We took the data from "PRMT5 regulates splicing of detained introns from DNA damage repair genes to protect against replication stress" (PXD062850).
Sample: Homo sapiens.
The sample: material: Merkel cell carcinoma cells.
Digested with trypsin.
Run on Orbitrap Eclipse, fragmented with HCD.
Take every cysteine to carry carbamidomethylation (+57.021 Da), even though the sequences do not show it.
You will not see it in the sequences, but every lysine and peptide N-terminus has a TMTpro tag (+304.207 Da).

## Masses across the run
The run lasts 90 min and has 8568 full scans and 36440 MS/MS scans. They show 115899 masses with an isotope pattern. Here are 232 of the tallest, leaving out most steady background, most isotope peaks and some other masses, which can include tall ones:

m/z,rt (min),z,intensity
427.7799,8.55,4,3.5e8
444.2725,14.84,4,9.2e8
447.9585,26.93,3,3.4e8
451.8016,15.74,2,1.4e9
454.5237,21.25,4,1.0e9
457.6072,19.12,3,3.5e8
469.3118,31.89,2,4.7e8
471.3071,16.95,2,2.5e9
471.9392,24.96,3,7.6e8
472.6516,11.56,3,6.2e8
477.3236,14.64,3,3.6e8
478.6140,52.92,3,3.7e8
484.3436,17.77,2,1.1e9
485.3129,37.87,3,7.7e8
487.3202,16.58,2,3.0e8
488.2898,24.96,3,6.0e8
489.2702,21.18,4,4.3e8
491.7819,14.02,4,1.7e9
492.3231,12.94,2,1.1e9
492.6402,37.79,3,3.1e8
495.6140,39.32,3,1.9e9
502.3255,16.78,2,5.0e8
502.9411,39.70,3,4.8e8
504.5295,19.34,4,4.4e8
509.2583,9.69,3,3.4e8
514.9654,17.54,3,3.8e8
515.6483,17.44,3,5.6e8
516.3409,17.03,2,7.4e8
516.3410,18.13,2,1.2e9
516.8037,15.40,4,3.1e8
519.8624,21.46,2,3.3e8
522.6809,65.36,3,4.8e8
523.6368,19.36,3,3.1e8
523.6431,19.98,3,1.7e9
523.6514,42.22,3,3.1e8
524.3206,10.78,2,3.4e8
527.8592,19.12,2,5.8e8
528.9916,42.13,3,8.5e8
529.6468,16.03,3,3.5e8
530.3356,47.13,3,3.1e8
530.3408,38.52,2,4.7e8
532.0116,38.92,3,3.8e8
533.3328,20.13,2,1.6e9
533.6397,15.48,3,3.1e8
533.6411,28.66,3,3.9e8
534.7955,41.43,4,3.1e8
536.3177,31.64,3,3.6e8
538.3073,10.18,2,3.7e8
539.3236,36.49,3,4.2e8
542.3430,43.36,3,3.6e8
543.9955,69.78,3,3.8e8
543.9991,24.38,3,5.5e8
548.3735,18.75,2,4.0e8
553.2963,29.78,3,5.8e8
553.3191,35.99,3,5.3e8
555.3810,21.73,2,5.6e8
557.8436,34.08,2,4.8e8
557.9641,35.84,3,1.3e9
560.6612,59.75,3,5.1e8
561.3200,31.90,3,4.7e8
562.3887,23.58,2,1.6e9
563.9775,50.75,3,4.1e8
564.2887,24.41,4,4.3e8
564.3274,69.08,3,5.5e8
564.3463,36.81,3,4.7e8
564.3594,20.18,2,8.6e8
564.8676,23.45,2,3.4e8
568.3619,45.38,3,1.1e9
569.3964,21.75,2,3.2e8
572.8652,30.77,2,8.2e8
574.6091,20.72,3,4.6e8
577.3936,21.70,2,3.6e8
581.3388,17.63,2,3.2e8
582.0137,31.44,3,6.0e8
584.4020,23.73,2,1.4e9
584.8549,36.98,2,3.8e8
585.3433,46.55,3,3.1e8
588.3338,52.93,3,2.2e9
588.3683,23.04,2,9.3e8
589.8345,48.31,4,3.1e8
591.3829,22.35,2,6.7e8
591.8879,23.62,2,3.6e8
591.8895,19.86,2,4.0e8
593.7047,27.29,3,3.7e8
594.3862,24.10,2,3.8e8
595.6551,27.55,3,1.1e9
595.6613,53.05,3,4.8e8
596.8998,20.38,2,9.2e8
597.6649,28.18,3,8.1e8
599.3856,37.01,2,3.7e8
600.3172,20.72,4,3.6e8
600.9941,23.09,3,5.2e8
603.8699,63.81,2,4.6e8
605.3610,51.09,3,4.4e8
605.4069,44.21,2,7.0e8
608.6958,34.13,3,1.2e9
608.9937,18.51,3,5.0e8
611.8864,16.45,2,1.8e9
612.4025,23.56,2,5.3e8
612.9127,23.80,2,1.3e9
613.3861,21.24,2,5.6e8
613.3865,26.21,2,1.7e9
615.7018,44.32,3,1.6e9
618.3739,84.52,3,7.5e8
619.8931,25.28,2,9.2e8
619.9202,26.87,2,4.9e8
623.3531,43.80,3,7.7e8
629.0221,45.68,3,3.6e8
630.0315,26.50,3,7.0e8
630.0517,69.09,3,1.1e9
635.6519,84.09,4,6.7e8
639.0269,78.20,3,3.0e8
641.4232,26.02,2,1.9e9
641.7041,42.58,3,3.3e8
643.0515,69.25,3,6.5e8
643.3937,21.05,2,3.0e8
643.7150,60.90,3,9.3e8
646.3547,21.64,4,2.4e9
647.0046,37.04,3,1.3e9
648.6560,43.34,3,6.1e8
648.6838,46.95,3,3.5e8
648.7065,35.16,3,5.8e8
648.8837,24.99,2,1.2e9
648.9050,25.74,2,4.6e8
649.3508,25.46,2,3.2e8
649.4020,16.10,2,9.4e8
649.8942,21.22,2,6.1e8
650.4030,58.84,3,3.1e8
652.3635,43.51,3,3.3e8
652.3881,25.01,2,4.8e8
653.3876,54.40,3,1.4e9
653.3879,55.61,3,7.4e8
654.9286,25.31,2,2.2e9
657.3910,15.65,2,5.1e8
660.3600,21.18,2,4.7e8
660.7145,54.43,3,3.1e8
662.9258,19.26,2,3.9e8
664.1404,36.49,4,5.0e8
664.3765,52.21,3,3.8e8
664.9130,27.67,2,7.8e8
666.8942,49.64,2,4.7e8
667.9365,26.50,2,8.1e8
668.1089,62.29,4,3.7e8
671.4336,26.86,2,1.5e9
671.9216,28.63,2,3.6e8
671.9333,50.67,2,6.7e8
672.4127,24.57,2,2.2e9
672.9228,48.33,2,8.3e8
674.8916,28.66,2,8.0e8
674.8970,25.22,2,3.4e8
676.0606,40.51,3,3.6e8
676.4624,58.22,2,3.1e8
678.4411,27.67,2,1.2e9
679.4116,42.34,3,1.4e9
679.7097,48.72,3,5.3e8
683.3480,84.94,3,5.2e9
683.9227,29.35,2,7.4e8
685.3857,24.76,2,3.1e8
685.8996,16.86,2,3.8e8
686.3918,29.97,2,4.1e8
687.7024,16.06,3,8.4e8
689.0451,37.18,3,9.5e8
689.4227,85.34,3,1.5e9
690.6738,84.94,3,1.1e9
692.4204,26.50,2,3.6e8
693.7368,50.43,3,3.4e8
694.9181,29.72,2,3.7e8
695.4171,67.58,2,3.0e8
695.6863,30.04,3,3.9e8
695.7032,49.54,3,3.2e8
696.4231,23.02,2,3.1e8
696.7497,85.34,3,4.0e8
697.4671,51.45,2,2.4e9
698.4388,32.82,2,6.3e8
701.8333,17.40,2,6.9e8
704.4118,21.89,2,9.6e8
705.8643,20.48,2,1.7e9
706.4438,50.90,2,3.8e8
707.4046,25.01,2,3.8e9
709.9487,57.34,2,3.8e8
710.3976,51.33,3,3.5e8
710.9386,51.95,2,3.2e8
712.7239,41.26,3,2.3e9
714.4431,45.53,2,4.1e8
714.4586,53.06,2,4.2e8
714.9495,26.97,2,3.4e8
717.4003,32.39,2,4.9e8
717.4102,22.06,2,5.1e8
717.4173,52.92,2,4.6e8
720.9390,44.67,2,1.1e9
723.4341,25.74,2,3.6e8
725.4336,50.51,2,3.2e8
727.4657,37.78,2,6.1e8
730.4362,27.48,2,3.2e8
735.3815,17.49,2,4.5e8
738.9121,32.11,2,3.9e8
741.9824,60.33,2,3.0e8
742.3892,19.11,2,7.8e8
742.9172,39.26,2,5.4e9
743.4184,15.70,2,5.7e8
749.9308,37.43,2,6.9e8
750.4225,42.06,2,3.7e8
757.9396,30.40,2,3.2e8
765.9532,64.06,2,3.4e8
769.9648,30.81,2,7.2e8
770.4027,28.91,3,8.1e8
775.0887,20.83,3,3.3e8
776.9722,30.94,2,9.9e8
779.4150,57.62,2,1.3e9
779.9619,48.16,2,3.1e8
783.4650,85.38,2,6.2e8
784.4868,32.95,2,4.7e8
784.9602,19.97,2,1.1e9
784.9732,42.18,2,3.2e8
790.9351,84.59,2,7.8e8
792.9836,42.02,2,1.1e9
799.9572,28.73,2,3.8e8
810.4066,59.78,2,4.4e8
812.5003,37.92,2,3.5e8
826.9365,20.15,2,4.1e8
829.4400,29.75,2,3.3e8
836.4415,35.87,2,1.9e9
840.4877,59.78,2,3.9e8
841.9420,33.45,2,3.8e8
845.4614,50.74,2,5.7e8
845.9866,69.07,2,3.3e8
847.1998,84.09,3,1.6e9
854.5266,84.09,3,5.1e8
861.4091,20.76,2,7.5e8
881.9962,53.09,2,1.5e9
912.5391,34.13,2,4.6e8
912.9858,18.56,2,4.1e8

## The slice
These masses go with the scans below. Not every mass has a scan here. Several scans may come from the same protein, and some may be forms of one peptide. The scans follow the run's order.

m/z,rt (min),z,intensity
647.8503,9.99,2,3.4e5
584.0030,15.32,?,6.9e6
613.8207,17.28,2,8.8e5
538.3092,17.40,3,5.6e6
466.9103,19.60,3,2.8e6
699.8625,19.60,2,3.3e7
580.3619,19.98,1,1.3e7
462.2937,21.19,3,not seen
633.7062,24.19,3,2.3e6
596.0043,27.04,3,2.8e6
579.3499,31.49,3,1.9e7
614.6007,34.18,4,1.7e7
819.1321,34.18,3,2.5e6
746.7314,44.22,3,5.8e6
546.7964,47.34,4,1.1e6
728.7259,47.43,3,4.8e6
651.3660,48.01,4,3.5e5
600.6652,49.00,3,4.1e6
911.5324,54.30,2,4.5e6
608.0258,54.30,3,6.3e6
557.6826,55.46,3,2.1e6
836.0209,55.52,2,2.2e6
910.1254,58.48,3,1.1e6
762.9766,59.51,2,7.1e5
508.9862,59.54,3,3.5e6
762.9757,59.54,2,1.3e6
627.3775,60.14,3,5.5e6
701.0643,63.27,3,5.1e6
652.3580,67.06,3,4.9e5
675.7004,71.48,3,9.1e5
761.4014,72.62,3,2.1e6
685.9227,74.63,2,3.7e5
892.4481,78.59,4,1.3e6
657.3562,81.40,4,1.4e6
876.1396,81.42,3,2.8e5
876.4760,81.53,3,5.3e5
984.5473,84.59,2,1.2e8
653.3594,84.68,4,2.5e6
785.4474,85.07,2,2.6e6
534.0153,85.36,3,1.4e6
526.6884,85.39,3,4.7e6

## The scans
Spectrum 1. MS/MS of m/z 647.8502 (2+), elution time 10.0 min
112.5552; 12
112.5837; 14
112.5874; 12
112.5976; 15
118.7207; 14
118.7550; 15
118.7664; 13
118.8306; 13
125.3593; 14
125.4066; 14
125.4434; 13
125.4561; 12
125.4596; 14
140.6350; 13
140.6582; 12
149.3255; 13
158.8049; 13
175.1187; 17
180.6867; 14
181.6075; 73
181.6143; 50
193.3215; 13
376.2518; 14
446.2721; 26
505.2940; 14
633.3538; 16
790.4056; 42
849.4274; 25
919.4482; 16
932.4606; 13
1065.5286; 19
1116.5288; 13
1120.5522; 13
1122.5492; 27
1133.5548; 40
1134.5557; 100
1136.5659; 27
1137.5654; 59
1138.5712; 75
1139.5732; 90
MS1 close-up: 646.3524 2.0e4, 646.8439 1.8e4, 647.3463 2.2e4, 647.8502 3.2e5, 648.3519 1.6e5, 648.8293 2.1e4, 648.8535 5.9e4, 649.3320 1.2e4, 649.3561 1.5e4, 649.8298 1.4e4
Top hit: AEAGSETLGR - secure
Source protein: Protein TASOR 2 (TASOR2, Q5VWN6)
Fragment ions:
y1 175.12
b1 376.25
y4 446.27
b2 505.29
b4 633.35
y8 790.41
b6 849.43
y9 919.45
b7-H2O 932.46

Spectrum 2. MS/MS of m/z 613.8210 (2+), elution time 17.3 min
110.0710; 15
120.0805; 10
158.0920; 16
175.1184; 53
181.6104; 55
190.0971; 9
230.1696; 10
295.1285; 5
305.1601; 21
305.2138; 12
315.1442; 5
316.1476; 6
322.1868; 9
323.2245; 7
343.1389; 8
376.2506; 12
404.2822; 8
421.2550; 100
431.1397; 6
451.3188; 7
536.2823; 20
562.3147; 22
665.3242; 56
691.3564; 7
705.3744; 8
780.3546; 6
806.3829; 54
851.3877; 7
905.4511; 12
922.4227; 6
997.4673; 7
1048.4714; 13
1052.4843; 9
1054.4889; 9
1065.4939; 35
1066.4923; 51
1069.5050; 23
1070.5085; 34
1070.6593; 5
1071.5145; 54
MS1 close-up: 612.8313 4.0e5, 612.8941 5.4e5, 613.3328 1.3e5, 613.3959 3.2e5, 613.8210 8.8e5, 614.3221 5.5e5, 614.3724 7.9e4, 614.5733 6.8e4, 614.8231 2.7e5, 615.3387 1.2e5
Top hit: AADEDVFR - secure
Source protein: Probable helicase senataxin (SETX, Q7Z333)
Fragment ions:
F immonium 120.08
y1-NH3 158.09
y1 175.12
y2-NH3 305.16
tag ion 305.21
y2 322.19
b1 376.25
y3 421.26
internal ADED 431.14
y4 536.28
b3 562.31
y5 665.32
b4 691.36
y6 780.35
b5 806.38
y7 851.39
b6 905.45

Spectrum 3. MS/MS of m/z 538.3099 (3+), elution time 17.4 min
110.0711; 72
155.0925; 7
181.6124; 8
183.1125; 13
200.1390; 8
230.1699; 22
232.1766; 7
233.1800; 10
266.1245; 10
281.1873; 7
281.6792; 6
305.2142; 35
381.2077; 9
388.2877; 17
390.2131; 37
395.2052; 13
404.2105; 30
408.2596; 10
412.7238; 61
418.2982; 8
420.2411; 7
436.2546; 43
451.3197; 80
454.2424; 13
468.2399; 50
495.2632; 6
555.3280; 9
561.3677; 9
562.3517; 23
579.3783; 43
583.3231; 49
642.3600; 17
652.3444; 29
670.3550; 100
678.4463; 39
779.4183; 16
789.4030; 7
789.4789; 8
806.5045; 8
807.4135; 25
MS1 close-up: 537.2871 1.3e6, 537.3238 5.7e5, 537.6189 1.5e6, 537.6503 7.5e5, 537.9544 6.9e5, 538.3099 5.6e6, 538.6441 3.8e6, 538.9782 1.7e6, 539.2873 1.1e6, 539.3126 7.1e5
Top hit: MFSHQVQK - secure
Source protein: TRPM8 channel-associated factor 1 (TCAF1, Q9Y4C2)
Fragment ions:
H immonium 110.07
internal HQ 266.12
y2-NH3++ 281.68
tag ion 305.21
b4-H2O++ 395.21
b4++ 404.21
a1 408.26
b1 436.25
y1 451.32
b5++ 468.24
a2 555.33
y2-H2O 561.37
y2-NH3 562.35
y2 579.38
b2 583.32
a3 642.36
b3-H2O 652.34
b3 670.36
y3 678.45
a4 779.42
b4-H2O 789.40
y4-NH3 789.48
y4 806.50
b4 807.41

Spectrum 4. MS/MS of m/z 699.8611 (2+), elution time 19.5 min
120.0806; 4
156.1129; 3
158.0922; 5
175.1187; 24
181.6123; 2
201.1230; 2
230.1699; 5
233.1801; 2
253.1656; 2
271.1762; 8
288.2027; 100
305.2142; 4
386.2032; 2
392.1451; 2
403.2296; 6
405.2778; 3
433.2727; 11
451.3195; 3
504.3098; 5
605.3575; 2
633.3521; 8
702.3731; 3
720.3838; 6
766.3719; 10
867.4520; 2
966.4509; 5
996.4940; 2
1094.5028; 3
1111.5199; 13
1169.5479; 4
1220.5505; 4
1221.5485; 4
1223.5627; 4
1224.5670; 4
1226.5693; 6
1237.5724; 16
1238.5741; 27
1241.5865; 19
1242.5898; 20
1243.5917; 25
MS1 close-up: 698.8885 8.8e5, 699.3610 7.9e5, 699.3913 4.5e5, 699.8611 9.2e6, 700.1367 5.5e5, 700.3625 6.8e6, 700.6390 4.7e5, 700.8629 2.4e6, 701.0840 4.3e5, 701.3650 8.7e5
Top hit: QAESFEDLR - secure
Source protein: THO complex subunit 2 (THOC2, Q8NI27)
Fragment ions:
F immonium 120.08
y1-NH3 158.09
y1 175.12
y2-NH3 271.18
y2 288.20
tag ion 305.21
y3-NH3 386.20
internal FED 392.15
y3 403.23
a1 405.28
b1 433.27
b2 504.31
a3 605.36
b3 633.35
b4-H2O 702.37
b4 720.38
y6 766.37
b5 867.45
y8 966.45
b6 996.49
b7-NH3 1094.50
b7 1111.52

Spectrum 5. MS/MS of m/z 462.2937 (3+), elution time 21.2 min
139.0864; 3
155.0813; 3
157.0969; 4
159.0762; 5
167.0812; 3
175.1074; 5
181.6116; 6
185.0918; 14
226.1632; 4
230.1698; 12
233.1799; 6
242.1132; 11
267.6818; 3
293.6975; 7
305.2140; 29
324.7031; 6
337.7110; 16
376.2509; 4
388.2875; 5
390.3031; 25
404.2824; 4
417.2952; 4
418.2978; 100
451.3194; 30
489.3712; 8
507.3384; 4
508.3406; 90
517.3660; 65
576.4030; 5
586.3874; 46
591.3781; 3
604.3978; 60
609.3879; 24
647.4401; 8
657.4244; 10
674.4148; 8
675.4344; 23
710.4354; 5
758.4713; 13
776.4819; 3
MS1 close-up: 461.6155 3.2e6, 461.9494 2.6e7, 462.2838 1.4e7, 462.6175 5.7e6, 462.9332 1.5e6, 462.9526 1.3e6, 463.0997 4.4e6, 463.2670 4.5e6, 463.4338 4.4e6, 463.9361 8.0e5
Top hit: LVSATTGK - secure
Source protein: Angio-associated migratory cell protein (AAMP, Q13685)
Fragment ions:
internal SA 159.08
y1++ 226.16
tag ion 305.21
a1 390.30
b1 418.30
y1 451.32
a2 489.37
y2 508.34
b2 517.37
a3 576.40
b3-H2O 586.39
y3-H2O 591.38
b3 604.40
y3 609.39
a4 647.44
b4-H2O 657.42
b4 675.43
y4 710.44
b5-H2O 758.47
b5 776.48

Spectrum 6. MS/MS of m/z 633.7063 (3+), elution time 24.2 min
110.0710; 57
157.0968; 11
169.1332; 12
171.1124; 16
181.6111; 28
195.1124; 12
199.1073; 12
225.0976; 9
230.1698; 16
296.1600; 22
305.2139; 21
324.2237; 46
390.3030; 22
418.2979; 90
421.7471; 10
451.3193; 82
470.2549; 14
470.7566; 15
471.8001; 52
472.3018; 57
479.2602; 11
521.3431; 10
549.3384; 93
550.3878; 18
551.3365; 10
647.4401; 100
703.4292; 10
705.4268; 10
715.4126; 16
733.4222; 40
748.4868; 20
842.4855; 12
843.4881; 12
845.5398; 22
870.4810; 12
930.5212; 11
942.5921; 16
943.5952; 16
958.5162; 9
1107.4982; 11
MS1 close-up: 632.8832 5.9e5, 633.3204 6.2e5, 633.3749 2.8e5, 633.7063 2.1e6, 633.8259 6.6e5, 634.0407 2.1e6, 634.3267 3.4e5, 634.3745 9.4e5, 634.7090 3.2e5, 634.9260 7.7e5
Top hit: LMPSHSPPTPVK - secure
Source protein: Uncharacterized protein C6orf136 (C6orf136, Q5SQH8)
Fragment ions:
H immonium 110.07
internal PT-CO 171.11
internal PP 195.11
internal PT 199.11
internal SH 225.10
internal PPT 296.16
tag ion 305.21
y3++ 324.22
a1 390.30
b1 418.30
y1 451.32
b6-H2O++ 470.25
b6-H2O++ 13C 470.76
y6++ 471.80
y6++ 13C 472.30
b6++ 479.26
a2 521.34
b2 549.34
y2 550.39
y3 647.44
a4 705.43
b4-H2O 715.41
b4 733.42
y4 748.49
a5 842.49
a5 13C 843.49
y5 845.54
b5 870.48
y6 942.59
y6 13C 943.60

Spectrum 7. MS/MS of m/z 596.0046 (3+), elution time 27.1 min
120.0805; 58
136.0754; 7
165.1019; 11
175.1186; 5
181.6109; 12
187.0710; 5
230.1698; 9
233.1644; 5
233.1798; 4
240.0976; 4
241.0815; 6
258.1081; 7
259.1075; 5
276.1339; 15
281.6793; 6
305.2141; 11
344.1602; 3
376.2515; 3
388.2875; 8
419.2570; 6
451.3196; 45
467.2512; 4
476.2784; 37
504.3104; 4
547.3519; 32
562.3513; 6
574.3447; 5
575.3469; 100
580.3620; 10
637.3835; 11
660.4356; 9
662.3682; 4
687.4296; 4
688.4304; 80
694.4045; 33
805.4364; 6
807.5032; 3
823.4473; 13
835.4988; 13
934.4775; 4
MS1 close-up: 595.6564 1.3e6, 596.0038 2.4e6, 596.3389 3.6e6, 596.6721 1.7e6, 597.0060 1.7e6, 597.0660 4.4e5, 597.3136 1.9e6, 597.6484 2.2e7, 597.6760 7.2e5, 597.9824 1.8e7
Top hit: NGVIFQEGGEK - secure
Source protein: THO complex subunit 2 (THOC2, Q8NI27)
Fragment ions:
F immonium 120.08
internal EG 187.07
internal QE-H2O 240.10
internal QE 258.11
internal FQ 276.13
y2-H2O++ 281.68
tag ion 305.21
b1 419.26
y1 451.32
y6-H2O++ 467.25
b2 476.28
a3 547.35
y2-H2O 562.35
b3 575.35
y2 580.36
y3 637.38
a4 660.44
b4 688.43
y4 694.40
y5-H2O 805.44
a5 807.50
y5 823.45
b5 835.50
y6-NH3 934.48

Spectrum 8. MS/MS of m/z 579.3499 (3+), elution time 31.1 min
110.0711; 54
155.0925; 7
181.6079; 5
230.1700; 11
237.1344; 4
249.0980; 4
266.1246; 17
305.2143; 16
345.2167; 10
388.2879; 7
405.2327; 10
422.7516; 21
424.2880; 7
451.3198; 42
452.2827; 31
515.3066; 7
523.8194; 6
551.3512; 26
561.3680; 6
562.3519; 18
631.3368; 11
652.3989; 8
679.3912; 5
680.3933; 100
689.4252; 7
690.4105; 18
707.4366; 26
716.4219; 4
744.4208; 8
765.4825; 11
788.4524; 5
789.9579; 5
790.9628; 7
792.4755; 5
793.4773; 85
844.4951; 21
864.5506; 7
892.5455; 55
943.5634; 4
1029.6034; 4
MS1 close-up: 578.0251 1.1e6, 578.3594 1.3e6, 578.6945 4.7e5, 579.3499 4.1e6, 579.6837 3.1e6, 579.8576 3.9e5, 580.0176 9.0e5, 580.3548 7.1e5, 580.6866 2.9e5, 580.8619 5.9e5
Top hit: FVELVHQQK - secure
Source protein: THO complex subunit 2 (THOC2, Q8NI27)
Fragment ions:
H immonium 110.07
internal VH 237.13
internal HQ 266.12
tag ion 305.21
y4++ 422.75
a1 424.29
y1 451.32
b1 452.28
b6++ 515.31
b2 551.35
y2-H2O 561.37
y2-NH3 562.35
a3 652.40
b3 680.39
y3-H2O 689.43
y3-NH3 690.41
y3 707.44
a4 765.48
b4 793.48
y4 844.50
a5 864.55
b5 892.55
y5 943.56
b6 1029.60

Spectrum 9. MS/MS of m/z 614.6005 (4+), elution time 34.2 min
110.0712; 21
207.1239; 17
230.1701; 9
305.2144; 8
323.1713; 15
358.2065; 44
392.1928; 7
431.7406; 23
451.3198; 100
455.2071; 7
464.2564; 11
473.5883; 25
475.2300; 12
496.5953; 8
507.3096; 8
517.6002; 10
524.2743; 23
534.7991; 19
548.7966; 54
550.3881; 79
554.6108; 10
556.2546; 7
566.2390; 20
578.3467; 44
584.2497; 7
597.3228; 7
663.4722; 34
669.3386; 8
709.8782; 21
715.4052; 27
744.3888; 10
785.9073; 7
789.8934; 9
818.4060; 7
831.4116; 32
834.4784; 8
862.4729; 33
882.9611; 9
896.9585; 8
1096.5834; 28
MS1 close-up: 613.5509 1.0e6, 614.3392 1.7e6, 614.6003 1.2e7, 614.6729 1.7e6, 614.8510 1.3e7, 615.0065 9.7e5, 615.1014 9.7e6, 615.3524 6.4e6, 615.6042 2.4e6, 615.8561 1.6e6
Top hit: TTAHFPHPPQCTLLVK - secure
Source protein: ER membrane protein complex subunit 1 (EMC1, Q8N766)
Fragment ions:
H immonium 110.07
tag ion 305.21
internal PPQ 323.17
b4++ 358.21
b5++ 431.74
y1 451.32
b10+++ 473.59
b2 507.31
b7++ 548.80
y2 550.39
b3 578.35
internal PPQCT 584.25
b8++ 597.32
y3 663.47
b10++ 709.88
b4 715.41
b11++ 789.89
b12-H2O++ 831.41
a5 834.48
b5 862.47
b13++ 896.96
b7 1096.58

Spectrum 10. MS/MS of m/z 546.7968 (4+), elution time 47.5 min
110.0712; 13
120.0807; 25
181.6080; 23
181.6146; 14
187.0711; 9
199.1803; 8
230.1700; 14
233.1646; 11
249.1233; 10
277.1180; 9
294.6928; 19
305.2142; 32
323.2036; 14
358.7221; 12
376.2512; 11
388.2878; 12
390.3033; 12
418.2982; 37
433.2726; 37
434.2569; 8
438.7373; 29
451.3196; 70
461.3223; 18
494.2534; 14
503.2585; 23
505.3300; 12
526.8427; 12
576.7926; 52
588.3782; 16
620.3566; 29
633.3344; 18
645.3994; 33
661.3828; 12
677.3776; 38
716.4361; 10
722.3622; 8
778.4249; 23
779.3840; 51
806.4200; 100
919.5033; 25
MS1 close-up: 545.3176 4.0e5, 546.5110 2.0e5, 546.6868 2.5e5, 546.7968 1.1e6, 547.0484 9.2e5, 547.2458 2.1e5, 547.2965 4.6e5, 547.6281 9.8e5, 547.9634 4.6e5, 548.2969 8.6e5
Top hit: LSDGELLFECAGHK - secure
Source protein: Angio-associated migratory cell protein (AAMP, Q13685)
Fragment ions:
H immonium 110.07
F immonium 120.08
internal GE 187.07
internal FE-CO 249.12
internal FE 277.12
y2++ 294.69
tag ion 305.21
y3++ 323.20
y4++ 358.72
a1 390.30
b1 418.30
y5++ 438.74
y1 451.32
y6-H2O++ 494.25
y6++ 503.26
b2 505.33
y7++ 576.79
y2 588.38
b3 620.36
y8++ 633.33
y3 645.40
b4 677.38
y4 716.44
a5 778.42
b5 806.42
b6 919.50

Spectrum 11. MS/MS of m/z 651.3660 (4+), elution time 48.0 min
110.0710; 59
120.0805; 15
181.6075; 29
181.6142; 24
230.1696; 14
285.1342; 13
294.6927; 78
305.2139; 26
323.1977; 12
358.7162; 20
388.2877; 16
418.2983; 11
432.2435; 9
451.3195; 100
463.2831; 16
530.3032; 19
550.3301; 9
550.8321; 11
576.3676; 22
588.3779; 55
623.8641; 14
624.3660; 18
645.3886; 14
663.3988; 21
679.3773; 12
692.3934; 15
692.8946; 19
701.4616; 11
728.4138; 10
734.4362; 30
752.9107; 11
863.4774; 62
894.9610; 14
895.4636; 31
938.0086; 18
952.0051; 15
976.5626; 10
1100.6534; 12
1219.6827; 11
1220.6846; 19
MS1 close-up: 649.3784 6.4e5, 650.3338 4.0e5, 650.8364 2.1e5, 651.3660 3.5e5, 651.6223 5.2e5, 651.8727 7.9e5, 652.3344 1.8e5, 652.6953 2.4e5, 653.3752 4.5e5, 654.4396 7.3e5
Top hit: GTLSAELTAAHFGGGGGLLHK - probable
Source protein: Nucleolar protein 14 (NOP14, P78316)
Fragment ions:
H immonium 110.07
F immonium 120.08
internal HF 285.13
y2++ 294.69
tag ion 305.21
y1 451.32
b2 463.28
y9++ 550.33
y9++ 13C 550.83
b3 576.37
y2 588.38
y10++ 623.86
y10++ 13C 624.37
b4-H2O 645.39
b4 663.40
y11++ 692.39
y11++ 13C 692.89
y3 701.46
b5 734.44
b6 863.48
b17++ 894.96
b7 976.56
b10 1219.68

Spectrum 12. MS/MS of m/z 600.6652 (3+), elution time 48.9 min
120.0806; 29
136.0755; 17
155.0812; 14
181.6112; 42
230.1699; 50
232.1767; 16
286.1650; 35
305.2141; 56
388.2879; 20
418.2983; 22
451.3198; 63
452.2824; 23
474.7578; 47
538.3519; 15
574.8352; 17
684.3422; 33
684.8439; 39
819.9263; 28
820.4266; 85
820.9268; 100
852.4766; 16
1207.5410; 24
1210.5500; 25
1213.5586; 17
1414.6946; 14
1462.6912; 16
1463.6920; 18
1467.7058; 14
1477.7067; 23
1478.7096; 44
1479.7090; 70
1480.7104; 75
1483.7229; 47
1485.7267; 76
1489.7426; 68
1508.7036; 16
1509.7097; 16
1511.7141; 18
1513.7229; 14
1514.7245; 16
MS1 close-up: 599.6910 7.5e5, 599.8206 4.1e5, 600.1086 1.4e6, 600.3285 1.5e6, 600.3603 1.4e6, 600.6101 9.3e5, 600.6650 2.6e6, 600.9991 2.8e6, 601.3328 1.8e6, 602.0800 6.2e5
Top hit: unidentified

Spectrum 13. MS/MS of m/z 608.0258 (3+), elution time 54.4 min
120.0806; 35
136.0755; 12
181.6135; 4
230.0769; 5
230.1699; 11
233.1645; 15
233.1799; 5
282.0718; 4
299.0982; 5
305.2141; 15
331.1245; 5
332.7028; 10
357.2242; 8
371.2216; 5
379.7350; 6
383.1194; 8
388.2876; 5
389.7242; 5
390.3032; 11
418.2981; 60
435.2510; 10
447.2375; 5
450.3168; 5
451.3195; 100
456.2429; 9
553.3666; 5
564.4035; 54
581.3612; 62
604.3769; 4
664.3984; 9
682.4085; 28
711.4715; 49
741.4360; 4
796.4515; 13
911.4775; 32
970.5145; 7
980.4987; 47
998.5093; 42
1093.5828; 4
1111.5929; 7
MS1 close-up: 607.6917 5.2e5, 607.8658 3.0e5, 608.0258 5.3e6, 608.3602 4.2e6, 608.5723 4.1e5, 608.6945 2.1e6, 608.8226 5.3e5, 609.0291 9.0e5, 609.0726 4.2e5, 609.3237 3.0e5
Top hit: LYTNDSIFLK - secure
Source protein: LysM and putative peptidoglycan-binding domain-containing protein 1 (LYSMD1, Q96S90)
Fragment ions:
F immonium 120.08
Y immonium 136.08
internal ND 230.08
tag ion 305.21
internal TND 331.12
a1 390.30
b1 418.30
y1 451.32
a2 553.37
y2 564.40
b2 581.36
b3-H2O 664.40
b3 682.41
y3 711.47
b4 796.45
b5 911.48
a6 970.51
b6-H2O 980.50
b6 998.51
b7-H2O 1093.58
b7 1111.59

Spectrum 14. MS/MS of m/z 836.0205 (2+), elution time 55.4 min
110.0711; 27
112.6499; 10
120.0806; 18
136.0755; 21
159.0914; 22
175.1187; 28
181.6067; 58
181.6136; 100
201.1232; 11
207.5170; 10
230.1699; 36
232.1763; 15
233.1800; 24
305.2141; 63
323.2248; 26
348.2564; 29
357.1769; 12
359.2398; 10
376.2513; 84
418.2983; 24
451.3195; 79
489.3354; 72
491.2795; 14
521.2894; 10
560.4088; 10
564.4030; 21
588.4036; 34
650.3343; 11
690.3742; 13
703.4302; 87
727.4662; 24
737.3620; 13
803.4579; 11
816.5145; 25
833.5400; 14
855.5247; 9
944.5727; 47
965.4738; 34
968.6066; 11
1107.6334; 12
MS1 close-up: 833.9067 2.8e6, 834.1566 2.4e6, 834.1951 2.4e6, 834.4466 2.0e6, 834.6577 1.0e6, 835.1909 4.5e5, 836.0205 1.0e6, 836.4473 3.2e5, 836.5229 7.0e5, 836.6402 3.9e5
Top hit: ALVDLQYIK - secure
Source protein: Metal transporter CNNM4 (CNNM4, Q6P4Q7)
Fragment ions:
Y immonium 136.08
tag ion 305.21
a1 348.26
internal DLQ 357.18
b1 376.25
y1 451.32
b2 489.34
a3 560.41
y2 564.40
b3 588.40
b4 703.43
y3 727.47
b5 816.51
y4 855.52
b6 944.57
y5 968.61
b7 1107.63

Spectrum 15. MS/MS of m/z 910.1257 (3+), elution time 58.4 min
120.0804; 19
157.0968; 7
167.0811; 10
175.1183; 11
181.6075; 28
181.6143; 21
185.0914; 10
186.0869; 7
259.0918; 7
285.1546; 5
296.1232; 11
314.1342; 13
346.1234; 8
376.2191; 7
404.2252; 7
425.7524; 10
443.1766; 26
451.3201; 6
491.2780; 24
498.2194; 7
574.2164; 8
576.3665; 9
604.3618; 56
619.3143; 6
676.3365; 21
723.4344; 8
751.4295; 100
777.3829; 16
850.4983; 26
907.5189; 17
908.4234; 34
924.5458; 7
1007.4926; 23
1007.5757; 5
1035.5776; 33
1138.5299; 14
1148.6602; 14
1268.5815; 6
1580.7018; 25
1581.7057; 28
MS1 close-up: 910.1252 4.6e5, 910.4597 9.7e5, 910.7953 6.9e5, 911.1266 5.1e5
Top hit: GELFVGQLPSEEMVMTGSQGATR - secure
Source protein: Nucleolar complex protein 4 homolog (NOC4L, Q9BVI4)
Fragment ions:
F immonium 120.08
internal VG 157.10
internal PS-H2O 167.08
y1 175.12
internal PS 185.09
internal GQ 186.09
internal EE 259.09
internal VGQ 285.15
internal PSE-H2O 296.12
internal PSE 314.13
internal SEE 346.12
y4 404.23
internal PSEE 443.18
b2 491.28
internal PSEEM 574.22
a3 576.37
b3 604.36
y6 619.31
y7 676.34
a4 723.43
b4 751.43
y8 777.38
b5 850.50
b6 907.52
y9 908.42
y10 1007.49
a7 1007.58
b7 1035.58
y11 1138.53
b8 1148.66
y15 1580.70
y15 13C 1581.71

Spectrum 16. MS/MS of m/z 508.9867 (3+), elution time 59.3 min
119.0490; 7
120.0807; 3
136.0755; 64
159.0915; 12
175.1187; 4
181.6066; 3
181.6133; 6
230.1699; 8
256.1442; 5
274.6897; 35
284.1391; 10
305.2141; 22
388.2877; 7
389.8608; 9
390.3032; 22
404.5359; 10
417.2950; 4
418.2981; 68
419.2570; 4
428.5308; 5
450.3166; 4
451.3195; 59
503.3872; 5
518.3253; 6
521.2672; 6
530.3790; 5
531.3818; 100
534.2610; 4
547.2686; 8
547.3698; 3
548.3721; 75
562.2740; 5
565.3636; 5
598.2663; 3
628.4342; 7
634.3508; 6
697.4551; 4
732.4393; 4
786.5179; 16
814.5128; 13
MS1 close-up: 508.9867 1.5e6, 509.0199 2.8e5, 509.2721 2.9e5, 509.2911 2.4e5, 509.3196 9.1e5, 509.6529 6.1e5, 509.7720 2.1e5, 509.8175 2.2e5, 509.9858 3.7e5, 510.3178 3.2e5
Top hit: ILPWYPK - secure
Source protein: THO complex subunit 2 (THOC2, Q8NI27)
Fragment ions:
Y immonium 136.08
W immonium 159.09
internal PW-CO 256.14
y2++ 274.69
internal PW 284.14
tag ion 305.21
a1 390.30
b1 418.30
y1 451.32
a2 503.39
b2 531.38
y2 548.37
b3 628.43
a4 786.52
b4 814.51

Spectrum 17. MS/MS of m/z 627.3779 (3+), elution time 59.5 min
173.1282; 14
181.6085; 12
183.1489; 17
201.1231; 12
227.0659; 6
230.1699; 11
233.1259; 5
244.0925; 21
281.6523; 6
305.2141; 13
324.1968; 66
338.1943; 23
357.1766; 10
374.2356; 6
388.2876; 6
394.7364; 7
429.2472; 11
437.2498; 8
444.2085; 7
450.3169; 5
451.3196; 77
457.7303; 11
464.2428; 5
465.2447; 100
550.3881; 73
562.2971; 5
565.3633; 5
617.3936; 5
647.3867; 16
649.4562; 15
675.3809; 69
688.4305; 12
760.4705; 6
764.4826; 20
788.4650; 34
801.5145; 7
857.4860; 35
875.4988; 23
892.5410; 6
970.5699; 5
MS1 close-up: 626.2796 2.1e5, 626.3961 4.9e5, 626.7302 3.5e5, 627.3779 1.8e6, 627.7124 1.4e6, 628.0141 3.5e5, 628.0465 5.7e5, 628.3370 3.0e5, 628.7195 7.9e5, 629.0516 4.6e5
Top hit: CPILSLQDVVK - secure
Source protein: Nucleolar protein 14 (NOP14, P78316)
Fragment ions:
internal LS-CO 173.13
internal LS 201.12
internal QD 244.09
tag ion 305.21
internal LQD 357.18
y4-NH3++ 374.24
a1 437.25
internal SLQD 444.21
y1 451.32
b1 465.24
y2 550.39
b2 562.30
a3 647.39
y3 649.46
b3 675.38
a4 760.47
y4 764.48
b4 788.47
b5-H2O 857.49
b5 875.50
y5 892.54
b6-H2O 970.57

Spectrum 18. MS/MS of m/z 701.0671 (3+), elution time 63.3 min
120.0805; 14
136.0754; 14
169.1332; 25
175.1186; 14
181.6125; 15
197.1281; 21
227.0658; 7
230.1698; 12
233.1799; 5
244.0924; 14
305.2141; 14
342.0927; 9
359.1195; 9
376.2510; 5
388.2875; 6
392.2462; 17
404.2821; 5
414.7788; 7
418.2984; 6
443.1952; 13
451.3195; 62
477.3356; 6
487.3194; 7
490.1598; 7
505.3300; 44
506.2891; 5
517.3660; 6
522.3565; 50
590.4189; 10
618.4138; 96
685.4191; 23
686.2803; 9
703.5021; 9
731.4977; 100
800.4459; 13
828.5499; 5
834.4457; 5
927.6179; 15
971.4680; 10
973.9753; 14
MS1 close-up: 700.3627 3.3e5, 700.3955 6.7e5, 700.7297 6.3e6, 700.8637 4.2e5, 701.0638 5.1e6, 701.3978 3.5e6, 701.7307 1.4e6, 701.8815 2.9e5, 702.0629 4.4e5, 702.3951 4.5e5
Top hit: SLLLPVMDQDYAK - secure
Source protein: ER membrane protein complex subunit 1 (EMC1, Q8N766)
Fragment ions:
Y immonium 136.08
internal PV-CO 169.13
internal PV 197.13
internal DQ 244.09
tag ion 305.21
internal DQD 359.12
b1 392.25
internal PVMD 443.20
y1 451.32
a2 477.34
b2-H2O 487.32
internal MDQD 490.16
b2 505.33
y2 522.36
a3 590.42
b3 618.41
y3 685.42
internal PVMDQD 686.28
a4 703.50
b4 731.50
y4 800.45
b5 828.55
b6 927.62

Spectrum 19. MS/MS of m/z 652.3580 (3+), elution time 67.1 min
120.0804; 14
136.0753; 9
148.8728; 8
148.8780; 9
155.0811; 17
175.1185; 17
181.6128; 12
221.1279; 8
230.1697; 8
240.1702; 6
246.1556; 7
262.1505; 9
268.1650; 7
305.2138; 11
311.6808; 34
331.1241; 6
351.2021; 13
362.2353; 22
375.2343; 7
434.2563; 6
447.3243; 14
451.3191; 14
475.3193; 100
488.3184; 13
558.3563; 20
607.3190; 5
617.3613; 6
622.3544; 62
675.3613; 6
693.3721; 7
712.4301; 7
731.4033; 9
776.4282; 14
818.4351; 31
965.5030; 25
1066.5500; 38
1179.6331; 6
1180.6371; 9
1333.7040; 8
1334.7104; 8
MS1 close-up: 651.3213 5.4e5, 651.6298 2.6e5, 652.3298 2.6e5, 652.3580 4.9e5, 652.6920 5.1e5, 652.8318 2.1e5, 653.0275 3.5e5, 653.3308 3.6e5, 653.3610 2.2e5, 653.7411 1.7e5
Top hit: GLM(+15.99)PGLTFSNELISR - secure
Source protein: Ribonucleoside-diphosphate reductase subunit M2 B (RRM2B, Q7LG56) (or a close relative)
Fragment ions:
F immonium 120.08
internal PG 155.08
y1 175.12
y2 262.15
internal PGL 268.17
tag ion 305.21
internal SNE 331.12
b1 362.24
y3 375.23
a2 447.32
b2 475.32
y4 488.32
b3-CH4SO 558.36
y5 617.36
b3 622.35
b5-CH4SO 712.43
y6 731.40
b5 776.43
y7 818.44
y8 965.50
y9 1066.55
y10 1179.63
y12 1333.70
y12 13C 1334.71

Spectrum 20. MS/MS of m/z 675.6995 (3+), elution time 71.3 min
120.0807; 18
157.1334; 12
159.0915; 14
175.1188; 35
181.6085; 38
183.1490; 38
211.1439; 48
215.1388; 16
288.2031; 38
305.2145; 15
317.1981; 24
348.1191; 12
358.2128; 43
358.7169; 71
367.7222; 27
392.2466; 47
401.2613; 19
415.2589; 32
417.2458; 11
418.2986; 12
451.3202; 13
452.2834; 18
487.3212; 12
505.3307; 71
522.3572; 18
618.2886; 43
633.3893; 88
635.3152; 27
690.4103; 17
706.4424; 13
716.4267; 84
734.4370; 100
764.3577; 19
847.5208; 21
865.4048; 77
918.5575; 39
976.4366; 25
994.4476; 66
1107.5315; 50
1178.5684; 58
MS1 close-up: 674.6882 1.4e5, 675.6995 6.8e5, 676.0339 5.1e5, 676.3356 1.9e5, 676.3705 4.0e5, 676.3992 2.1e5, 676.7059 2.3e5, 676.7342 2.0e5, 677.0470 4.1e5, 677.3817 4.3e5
Top hit: SLQTLALETEW(+31.99)ELR - probable
Source protein: ER membrane protein complex subunit 1 (EMC1, Q8N766)
Fragment ions:
W immonium 159.09
y1 175.12
internal TL 215.14
y2 288.20
tag ion 305.21
internal EW(+31.99) 348.12
b1 392.25
y3 417.25
b2-H2O 487.32
b2 505.33
y4-NH3 618.29
b3 633.39
y4 635.32
a4 706.44
b4-H2O 716.43
b4 734.44
y5 764.36
b5 847.52
y6 865.40
b6 918.56
y7-H2O 976.44
y7 994.45
y8 1107.53
y9 1178.57

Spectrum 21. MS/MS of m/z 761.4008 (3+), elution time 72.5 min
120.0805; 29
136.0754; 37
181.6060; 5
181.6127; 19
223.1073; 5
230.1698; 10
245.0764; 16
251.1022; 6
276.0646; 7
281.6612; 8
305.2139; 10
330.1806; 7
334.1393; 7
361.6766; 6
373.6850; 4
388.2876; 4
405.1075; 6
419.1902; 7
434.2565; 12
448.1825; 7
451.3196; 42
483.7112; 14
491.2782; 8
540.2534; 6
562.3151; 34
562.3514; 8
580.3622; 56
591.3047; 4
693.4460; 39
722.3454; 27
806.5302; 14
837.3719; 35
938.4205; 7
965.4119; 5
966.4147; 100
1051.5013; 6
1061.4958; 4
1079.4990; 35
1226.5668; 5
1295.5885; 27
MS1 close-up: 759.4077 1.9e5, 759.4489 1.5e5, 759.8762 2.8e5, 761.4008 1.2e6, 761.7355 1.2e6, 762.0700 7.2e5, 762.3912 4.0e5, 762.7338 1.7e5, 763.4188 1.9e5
Top hit: EGACDELFSYLIEK - secure
Source protein: Melanoma antigen preferentially expressed in tumors (PRAME, P78395)
Fragment ions:
F immonium 120.08
Y immonium 136.08
internal SY-CO 223.11
internal DE 245.08
internal SY 251.10
internal CD 276.06
tag ion 305.21
internal CDE 405.11
b1 434.26
y1 451.32
b2 491.28
b3 562.32
y2-H2O 562.35
y2 580.36
y3 693.45
b4 722.35
y4 806.53
b5 837.37
a6 938.42
b6 966.41
a7 1051.50
b7-H2O 1061.50
b7 1079.50
b8 1226.57
b9-H2O 1295.59

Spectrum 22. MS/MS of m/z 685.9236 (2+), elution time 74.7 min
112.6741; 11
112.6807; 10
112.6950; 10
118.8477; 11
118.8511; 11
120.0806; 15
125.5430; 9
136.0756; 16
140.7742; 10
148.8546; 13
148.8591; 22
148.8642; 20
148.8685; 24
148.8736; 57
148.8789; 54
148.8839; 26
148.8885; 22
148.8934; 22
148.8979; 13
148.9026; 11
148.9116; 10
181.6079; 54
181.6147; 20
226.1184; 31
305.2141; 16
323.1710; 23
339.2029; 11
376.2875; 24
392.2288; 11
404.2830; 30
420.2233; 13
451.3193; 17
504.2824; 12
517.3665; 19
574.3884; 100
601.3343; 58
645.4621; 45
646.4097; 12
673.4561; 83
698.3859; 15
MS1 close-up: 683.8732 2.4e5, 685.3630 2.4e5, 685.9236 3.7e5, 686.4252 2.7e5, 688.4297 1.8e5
Top hit: VLGVPPPQIF - secure
Source protein: Palladin (PALLD, Q8WX93)
Fragment ions:
F immonium 120.08
tag ion 305.21
internal PPQ 323.17
internal PQI 339.20
a1 376.29
b1 404.28
internal PPPQ 420.22
y4 504.28
b2 517.37
b3 574.39
y5 601.33
a4 645.46
b4 673.46
y6 698.39

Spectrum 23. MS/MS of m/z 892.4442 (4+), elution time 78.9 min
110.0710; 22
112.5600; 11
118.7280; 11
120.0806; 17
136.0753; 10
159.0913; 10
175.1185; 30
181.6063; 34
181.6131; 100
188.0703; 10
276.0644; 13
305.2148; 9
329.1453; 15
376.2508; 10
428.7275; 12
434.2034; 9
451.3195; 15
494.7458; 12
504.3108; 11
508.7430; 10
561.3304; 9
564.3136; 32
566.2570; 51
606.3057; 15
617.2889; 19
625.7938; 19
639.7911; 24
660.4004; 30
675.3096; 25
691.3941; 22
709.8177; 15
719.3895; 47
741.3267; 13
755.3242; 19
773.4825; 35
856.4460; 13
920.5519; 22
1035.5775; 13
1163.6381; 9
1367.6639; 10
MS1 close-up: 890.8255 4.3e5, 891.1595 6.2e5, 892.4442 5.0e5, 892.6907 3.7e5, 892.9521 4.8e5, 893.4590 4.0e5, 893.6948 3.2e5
Top hit: DEGLHCDFACLMFQYLVNKPSEER - probable
Source protein: Ribonucleoside-diphosphate reductase subunit M2 B (RRM2B, Q7LG56)
Fragment ions:
H immonium 110.07
F immonium 120.08
Y immonium 136.08
y1 175.12
tag ion 305.21
b5++ 428.73
b6++ 508.74
b7++ 566.26
b3 606.31
y5 617.29
b8++ 639.79
b9++ 675.31
a4 691.39
b4 719.39
b10++ 755.32
b5 856.45
y7 1163.64

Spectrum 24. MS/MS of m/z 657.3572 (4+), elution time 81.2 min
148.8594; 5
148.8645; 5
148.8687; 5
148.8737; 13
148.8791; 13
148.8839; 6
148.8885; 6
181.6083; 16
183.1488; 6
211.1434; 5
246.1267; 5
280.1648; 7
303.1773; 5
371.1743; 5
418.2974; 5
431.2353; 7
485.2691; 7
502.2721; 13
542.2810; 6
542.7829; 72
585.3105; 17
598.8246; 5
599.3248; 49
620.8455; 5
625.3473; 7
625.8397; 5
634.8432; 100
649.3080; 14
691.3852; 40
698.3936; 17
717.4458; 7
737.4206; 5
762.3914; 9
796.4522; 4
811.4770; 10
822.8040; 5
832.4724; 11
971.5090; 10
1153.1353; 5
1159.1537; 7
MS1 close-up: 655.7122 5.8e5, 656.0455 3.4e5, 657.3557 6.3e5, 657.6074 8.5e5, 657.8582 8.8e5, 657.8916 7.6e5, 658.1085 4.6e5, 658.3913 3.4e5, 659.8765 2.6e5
Top hit: DALLDHDLALPLCLLM(+15.99)AQQR - secure
Source protein: THO complex subunit 2 (THOC2, Q8NI27)
Fragment ions:
internal LP-CO 183.15
internal LP 211.14
y2 303.18
internal PLC 371.17
y3 431.24
b6++ 485.27
y4 502.27
b7++ 542.78
y5-CH4SO 585.31
b8++ 599.32
b9-H2O++ 625.84
b9++ 634.84
y5 649.31
b10++ 691.39
y6-CH4SO 698.39
b4 717.45
y6 762.39
b12++ 796.45
y7-CH4SO 811.48
b5 832.47
y8-CH4SO 971.51

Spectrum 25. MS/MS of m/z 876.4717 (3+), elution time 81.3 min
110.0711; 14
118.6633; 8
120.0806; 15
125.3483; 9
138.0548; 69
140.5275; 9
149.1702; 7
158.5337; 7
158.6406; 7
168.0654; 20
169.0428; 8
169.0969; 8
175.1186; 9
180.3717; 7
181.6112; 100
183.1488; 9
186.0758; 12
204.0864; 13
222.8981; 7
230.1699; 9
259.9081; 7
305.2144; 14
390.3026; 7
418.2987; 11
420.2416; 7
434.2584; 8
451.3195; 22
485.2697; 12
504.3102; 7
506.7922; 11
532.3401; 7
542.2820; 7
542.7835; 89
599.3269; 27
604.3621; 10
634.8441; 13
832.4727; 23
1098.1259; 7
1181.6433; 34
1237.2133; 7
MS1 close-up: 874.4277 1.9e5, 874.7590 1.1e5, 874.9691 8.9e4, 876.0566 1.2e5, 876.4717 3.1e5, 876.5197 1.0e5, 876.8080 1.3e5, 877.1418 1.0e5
Top hit: DALLDHDLALPLCLLM(+15.99)AQQR picked at isotope +1 - favoured
Source protein: THO complex subunit 2 (THOC2, Q8NI27), if the peptide is right
Fragment ions:
H immonium 110.07
y1 175.12
tag ion 305.21
b1 420.24
b6++ 485.27
b7++ 542.78
b8++ 599.33
b3 604.36
b9++ 634.84
b5 832.47
y10-CH4SO 1181.64

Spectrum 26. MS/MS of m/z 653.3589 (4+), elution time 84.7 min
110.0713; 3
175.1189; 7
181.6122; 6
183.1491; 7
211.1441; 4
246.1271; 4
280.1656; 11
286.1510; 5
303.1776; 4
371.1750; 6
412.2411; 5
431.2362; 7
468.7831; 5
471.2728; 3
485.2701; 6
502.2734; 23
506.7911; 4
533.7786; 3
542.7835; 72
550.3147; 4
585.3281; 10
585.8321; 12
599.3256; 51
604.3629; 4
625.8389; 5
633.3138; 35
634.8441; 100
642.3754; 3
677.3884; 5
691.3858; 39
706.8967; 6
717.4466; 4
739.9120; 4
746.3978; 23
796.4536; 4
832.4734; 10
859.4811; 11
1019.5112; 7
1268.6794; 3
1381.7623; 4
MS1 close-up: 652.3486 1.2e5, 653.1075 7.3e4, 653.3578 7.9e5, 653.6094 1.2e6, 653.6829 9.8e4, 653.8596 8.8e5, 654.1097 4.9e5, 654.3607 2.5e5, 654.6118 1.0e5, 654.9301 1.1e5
Against scan 24, the neutral mass is about 15.99 Da lighter. Recurring here: scan 24's b7++, b8++, b9++, b10++, b12++, y2, y3 and y4. Shifted by that mass: scan 24's y5 to 633.31, y6 to 746.40.
Top hit: DALLDHDLALPLCLLMAQQR - secure
Source protein: THO complex subunit 2 (THOC2, Q8NI27)
Fragment ions:
H immonium 110.07
y1 175.12
internal LP-CO 183.15
internal LP 211.14
y2-NH3 286.15
y2 303.18
internal PLC 371.18
y3 431.24
b6++ 485.27
y4 502.27
b7-H2O++ 533.78
b7++ 542.78
b8++ 599.33
b3 604.36
b9-H2O++ 625.84
y5 633.31
b9++ 634.84
b10++ 691.39
b4 717.45
b11++ 739.91
y6 746.40
b12++ 796.45
b5 832.47
y7 859.48
y8 1019.51
b9 1268.68
b10 1381.76

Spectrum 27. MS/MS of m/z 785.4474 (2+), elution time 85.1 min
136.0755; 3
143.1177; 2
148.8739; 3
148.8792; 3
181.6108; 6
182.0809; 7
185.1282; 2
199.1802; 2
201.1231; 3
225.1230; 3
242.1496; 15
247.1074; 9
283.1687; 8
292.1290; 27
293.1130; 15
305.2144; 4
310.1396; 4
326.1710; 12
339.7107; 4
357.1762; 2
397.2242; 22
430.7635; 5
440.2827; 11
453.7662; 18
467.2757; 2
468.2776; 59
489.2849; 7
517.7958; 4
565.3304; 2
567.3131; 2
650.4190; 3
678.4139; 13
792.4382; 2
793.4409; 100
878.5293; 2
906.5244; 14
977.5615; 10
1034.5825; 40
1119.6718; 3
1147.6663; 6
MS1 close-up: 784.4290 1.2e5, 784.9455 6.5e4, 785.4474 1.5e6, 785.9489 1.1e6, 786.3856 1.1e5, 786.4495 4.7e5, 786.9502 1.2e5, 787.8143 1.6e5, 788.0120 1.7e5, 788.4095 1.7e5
Top hit: YPIDLAGLLQY - secure
Source protein: THO complex subunit 2 (THOC2, Q8NI27)
Fragment ions:
Y immonium 136.08
y1 182.08
internal LA 185.13
internal LQ 242.15
y2-H2O 292.13
y2-NH3 293.11
tag ion 305.21
y2 310.14
internal PID 326.17
internal DLAG 357.18
a1 440.28
b1 468.28
b2 565.33
internal PIDLAG 567.31
a3 650.42
b3 678.41
b4 793.44
a5 878.53
b5 906.52
b6 977.56
b7 1034.58
a8 1119.67
b8 1147.67

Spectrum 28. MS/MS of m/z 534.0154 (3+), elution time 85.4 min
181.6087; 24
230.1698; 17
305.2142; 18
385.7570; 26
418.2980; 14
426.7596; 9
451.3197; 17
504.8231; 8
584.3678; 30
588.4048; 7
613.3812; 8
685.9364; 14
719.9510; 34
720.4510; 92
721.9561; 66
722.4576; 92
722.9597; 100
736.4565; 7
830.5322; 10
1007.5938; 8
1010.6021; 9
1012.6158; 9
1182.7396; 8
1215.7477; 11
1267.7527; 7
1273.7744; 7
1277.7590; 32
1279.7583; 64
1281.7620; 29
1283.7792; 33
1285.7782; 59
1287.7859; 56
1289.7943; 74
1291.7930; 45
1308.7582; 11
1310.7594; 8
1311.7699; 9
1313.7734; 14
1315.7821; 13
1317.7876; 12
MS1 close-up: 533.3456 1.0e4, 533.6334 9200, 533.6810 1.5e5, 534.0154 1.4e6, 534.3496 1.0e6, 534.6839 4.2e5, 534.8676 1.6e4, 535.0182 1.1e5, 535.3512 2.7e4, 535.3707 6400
Top hit: none found

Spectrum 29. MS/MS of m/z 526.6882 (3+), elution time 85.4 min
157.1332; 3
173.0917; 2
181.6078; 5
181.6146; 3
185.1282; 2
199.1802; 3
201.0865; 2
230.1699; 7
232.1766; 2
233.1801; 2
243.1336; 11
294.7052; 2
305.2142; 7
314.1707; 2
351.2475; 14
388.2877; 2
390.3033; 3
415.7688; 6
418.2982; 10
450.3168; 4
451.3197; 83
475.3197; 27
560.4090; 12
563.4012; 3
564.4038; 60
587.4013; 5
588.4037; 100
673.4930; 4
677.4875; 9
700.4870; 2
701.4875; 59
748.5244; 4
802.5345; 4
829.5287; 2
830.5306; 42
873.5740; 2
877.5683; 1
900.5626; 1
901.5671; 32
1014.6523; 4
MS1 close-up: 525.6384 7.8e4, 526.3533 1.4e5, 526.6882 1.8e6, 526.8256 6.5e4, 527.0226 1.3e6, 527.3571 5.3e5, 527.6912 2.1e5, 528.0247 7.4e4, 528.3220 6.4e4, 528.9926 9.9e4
Top hit: LGLLEALLK - secure
Source protein: THO complex subunit 2 (THOC2, Q8NI27)
Fragment ions:
internal AL-CO 157.13
internal EA-CO 173.09
internal AL 185.13
internal EA 201.09
internal LE 243.13
tag ion 305.21
internal LEA 314.17
a1 390.30
b1 418.30
y1 451.32
b2 475.32
a3 560.41
y2 564.40
b3 588.40
a4 673.49
y3 677.49
b4 701.49
y4 748.52
a5 802.53
b5 830.53
a6 873.57
y5 877.57
b6 901.57
b7 1014.65

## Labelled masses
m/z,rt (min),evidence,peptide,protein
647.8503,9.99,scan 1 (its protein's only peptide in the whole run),AEAGSETLGR,TASOR2 (rests on one peptide)
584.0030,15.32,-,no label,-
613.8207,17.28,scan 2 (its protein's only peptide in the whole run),AADEDVFR,SETX (rests on one peptide)
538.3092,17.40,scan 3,MFSHQVQK,TCAF1
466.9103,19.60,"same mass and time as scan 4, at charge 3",QAESFEDLR,THOC2
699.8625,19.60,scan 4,QAESFEDLR,THOC2
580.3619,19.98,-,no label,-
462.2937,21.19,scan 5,LVSATTGK,AAMP
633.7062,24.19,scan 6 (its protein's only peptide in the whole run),LMPSHSPPTPVK,C6orf136 (rests on one peptide)
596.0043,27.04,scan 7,NGVIFQEGGEK,THOC2
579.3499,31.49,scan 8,FVELVHQQK,THOC2
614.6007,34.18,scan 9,TTAHFPHPPQCTLLVK,EMC1
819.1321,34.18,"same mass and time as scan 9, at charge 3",TTAHFPHPPQCTLLVK,EMC1
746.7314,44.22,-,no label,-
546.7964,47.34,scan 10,LSDGELLFECAGHK,AAMP
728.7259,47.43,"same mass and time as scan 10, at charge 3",LSDGELLFECAGHK,AAMP
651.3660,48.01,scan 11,GTLSAELTAAHFGGGGGLLHK,NOP14
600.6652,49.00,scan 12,no label,-
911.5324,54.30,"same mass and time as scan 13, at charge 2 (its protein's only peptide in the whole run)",LYTNDSIFLK,LYSMD1 (rests on one peptide)
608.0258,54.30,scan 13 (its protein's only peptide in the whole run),LYTNDSIFLK,LYSMD1 (rests on one peptide)
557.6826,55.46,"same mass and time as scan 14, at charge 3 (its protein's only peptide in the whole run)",ALVDLQYIK,CNNM4 (rests on one peptide)
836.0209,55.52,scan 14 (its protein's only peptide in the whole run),ALVDLQYIK,CNNM4 (rests on one peptide)
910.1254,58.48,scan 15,GELFVGQLPSEEMVMTGSQGATR,NOC4L
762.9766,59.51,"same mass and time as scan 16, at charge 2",ILPWYPK,THOC2
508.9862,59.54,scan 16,ILPWYPK,THOC2
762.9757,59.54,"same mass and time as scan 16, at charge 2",ILPWYPK,THOC2
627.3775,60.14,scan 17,CPILSLQDVVK,NOP14
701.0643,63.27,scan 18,SLLLPVMDQDYAK,EMC1
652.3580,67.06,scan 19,GLM(+15.99)PGLTFSNELISR,RRM2B (or a close relative)
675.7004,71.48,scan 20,SLQTLALETEW(+31.99)ELR,EMC1
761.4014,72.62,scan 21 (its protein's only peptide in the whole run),EGACDELFSYLIEK,PRAME (rests on one peptide)
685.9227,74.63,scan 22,VLGVPPPQIF,PALLD
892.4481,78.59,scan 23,DEGLHCDFACLMFQYLVNKPSEER,RRM2B
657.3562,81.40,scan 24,DALLDHDLALPLCLLM(+15.99)AQQR,THOC2
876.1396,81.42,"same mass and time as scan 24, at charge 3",DALLDHDLALPLCLLM(+15.99)AQQR,THOC2
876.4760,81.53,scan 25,DALLDHDLALPLCLLM(+15.99)AQQR picked at isotope +1 (uncertain),"THOC2, if the peptide is right"
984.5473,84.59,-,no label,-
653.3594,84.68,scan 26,DALLDHDLALPLCLLMAQQR,THOC2
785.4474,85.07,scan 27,YPIDLAGLLQY,THOC2
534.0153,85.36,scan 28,no label,-
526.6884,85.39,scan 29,LGLLEALLK,THOC2

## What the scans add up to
- Scans 4, 7, 8, 16, 24, 26, 27 and 29: 7 peptides of THO complex subunit 2 (THOC2, Q8NI27). These scans cover residues 346-354, 420-428, 653-663, 731-761, 999-1007 and 1130-1136 of its 1593 residues. Scan 25 may belong here too.
- Scans 5 and 10: 2 peptides of Angio-associated migratory cell protein (AAMP, Q13685). These scans cover residues 121-134 and 286-293 of its 434 residues.
- Scans 9, 18 and 20: 3 peptides of ER membrane protein complex subunit 1 (EMC1, Q8N766). These scans cover residues 244-257, 577-592 and 626-638 of its 993 residues.
- Scans 11 and 17: 2 peptides of Nucleolar protein 14 (NOP14, P78316). These scans cover residues 154-174 and 580-590 of its 857 residues.
- Scans 19 and 23: 2 peptides of Ribonucleoside-diphosphate reductase subunit M2 B (RRM2B, Q7LG56). These scans cover residues 212-250 of its 351 residues. 1 of the peptides could also come from a close relative.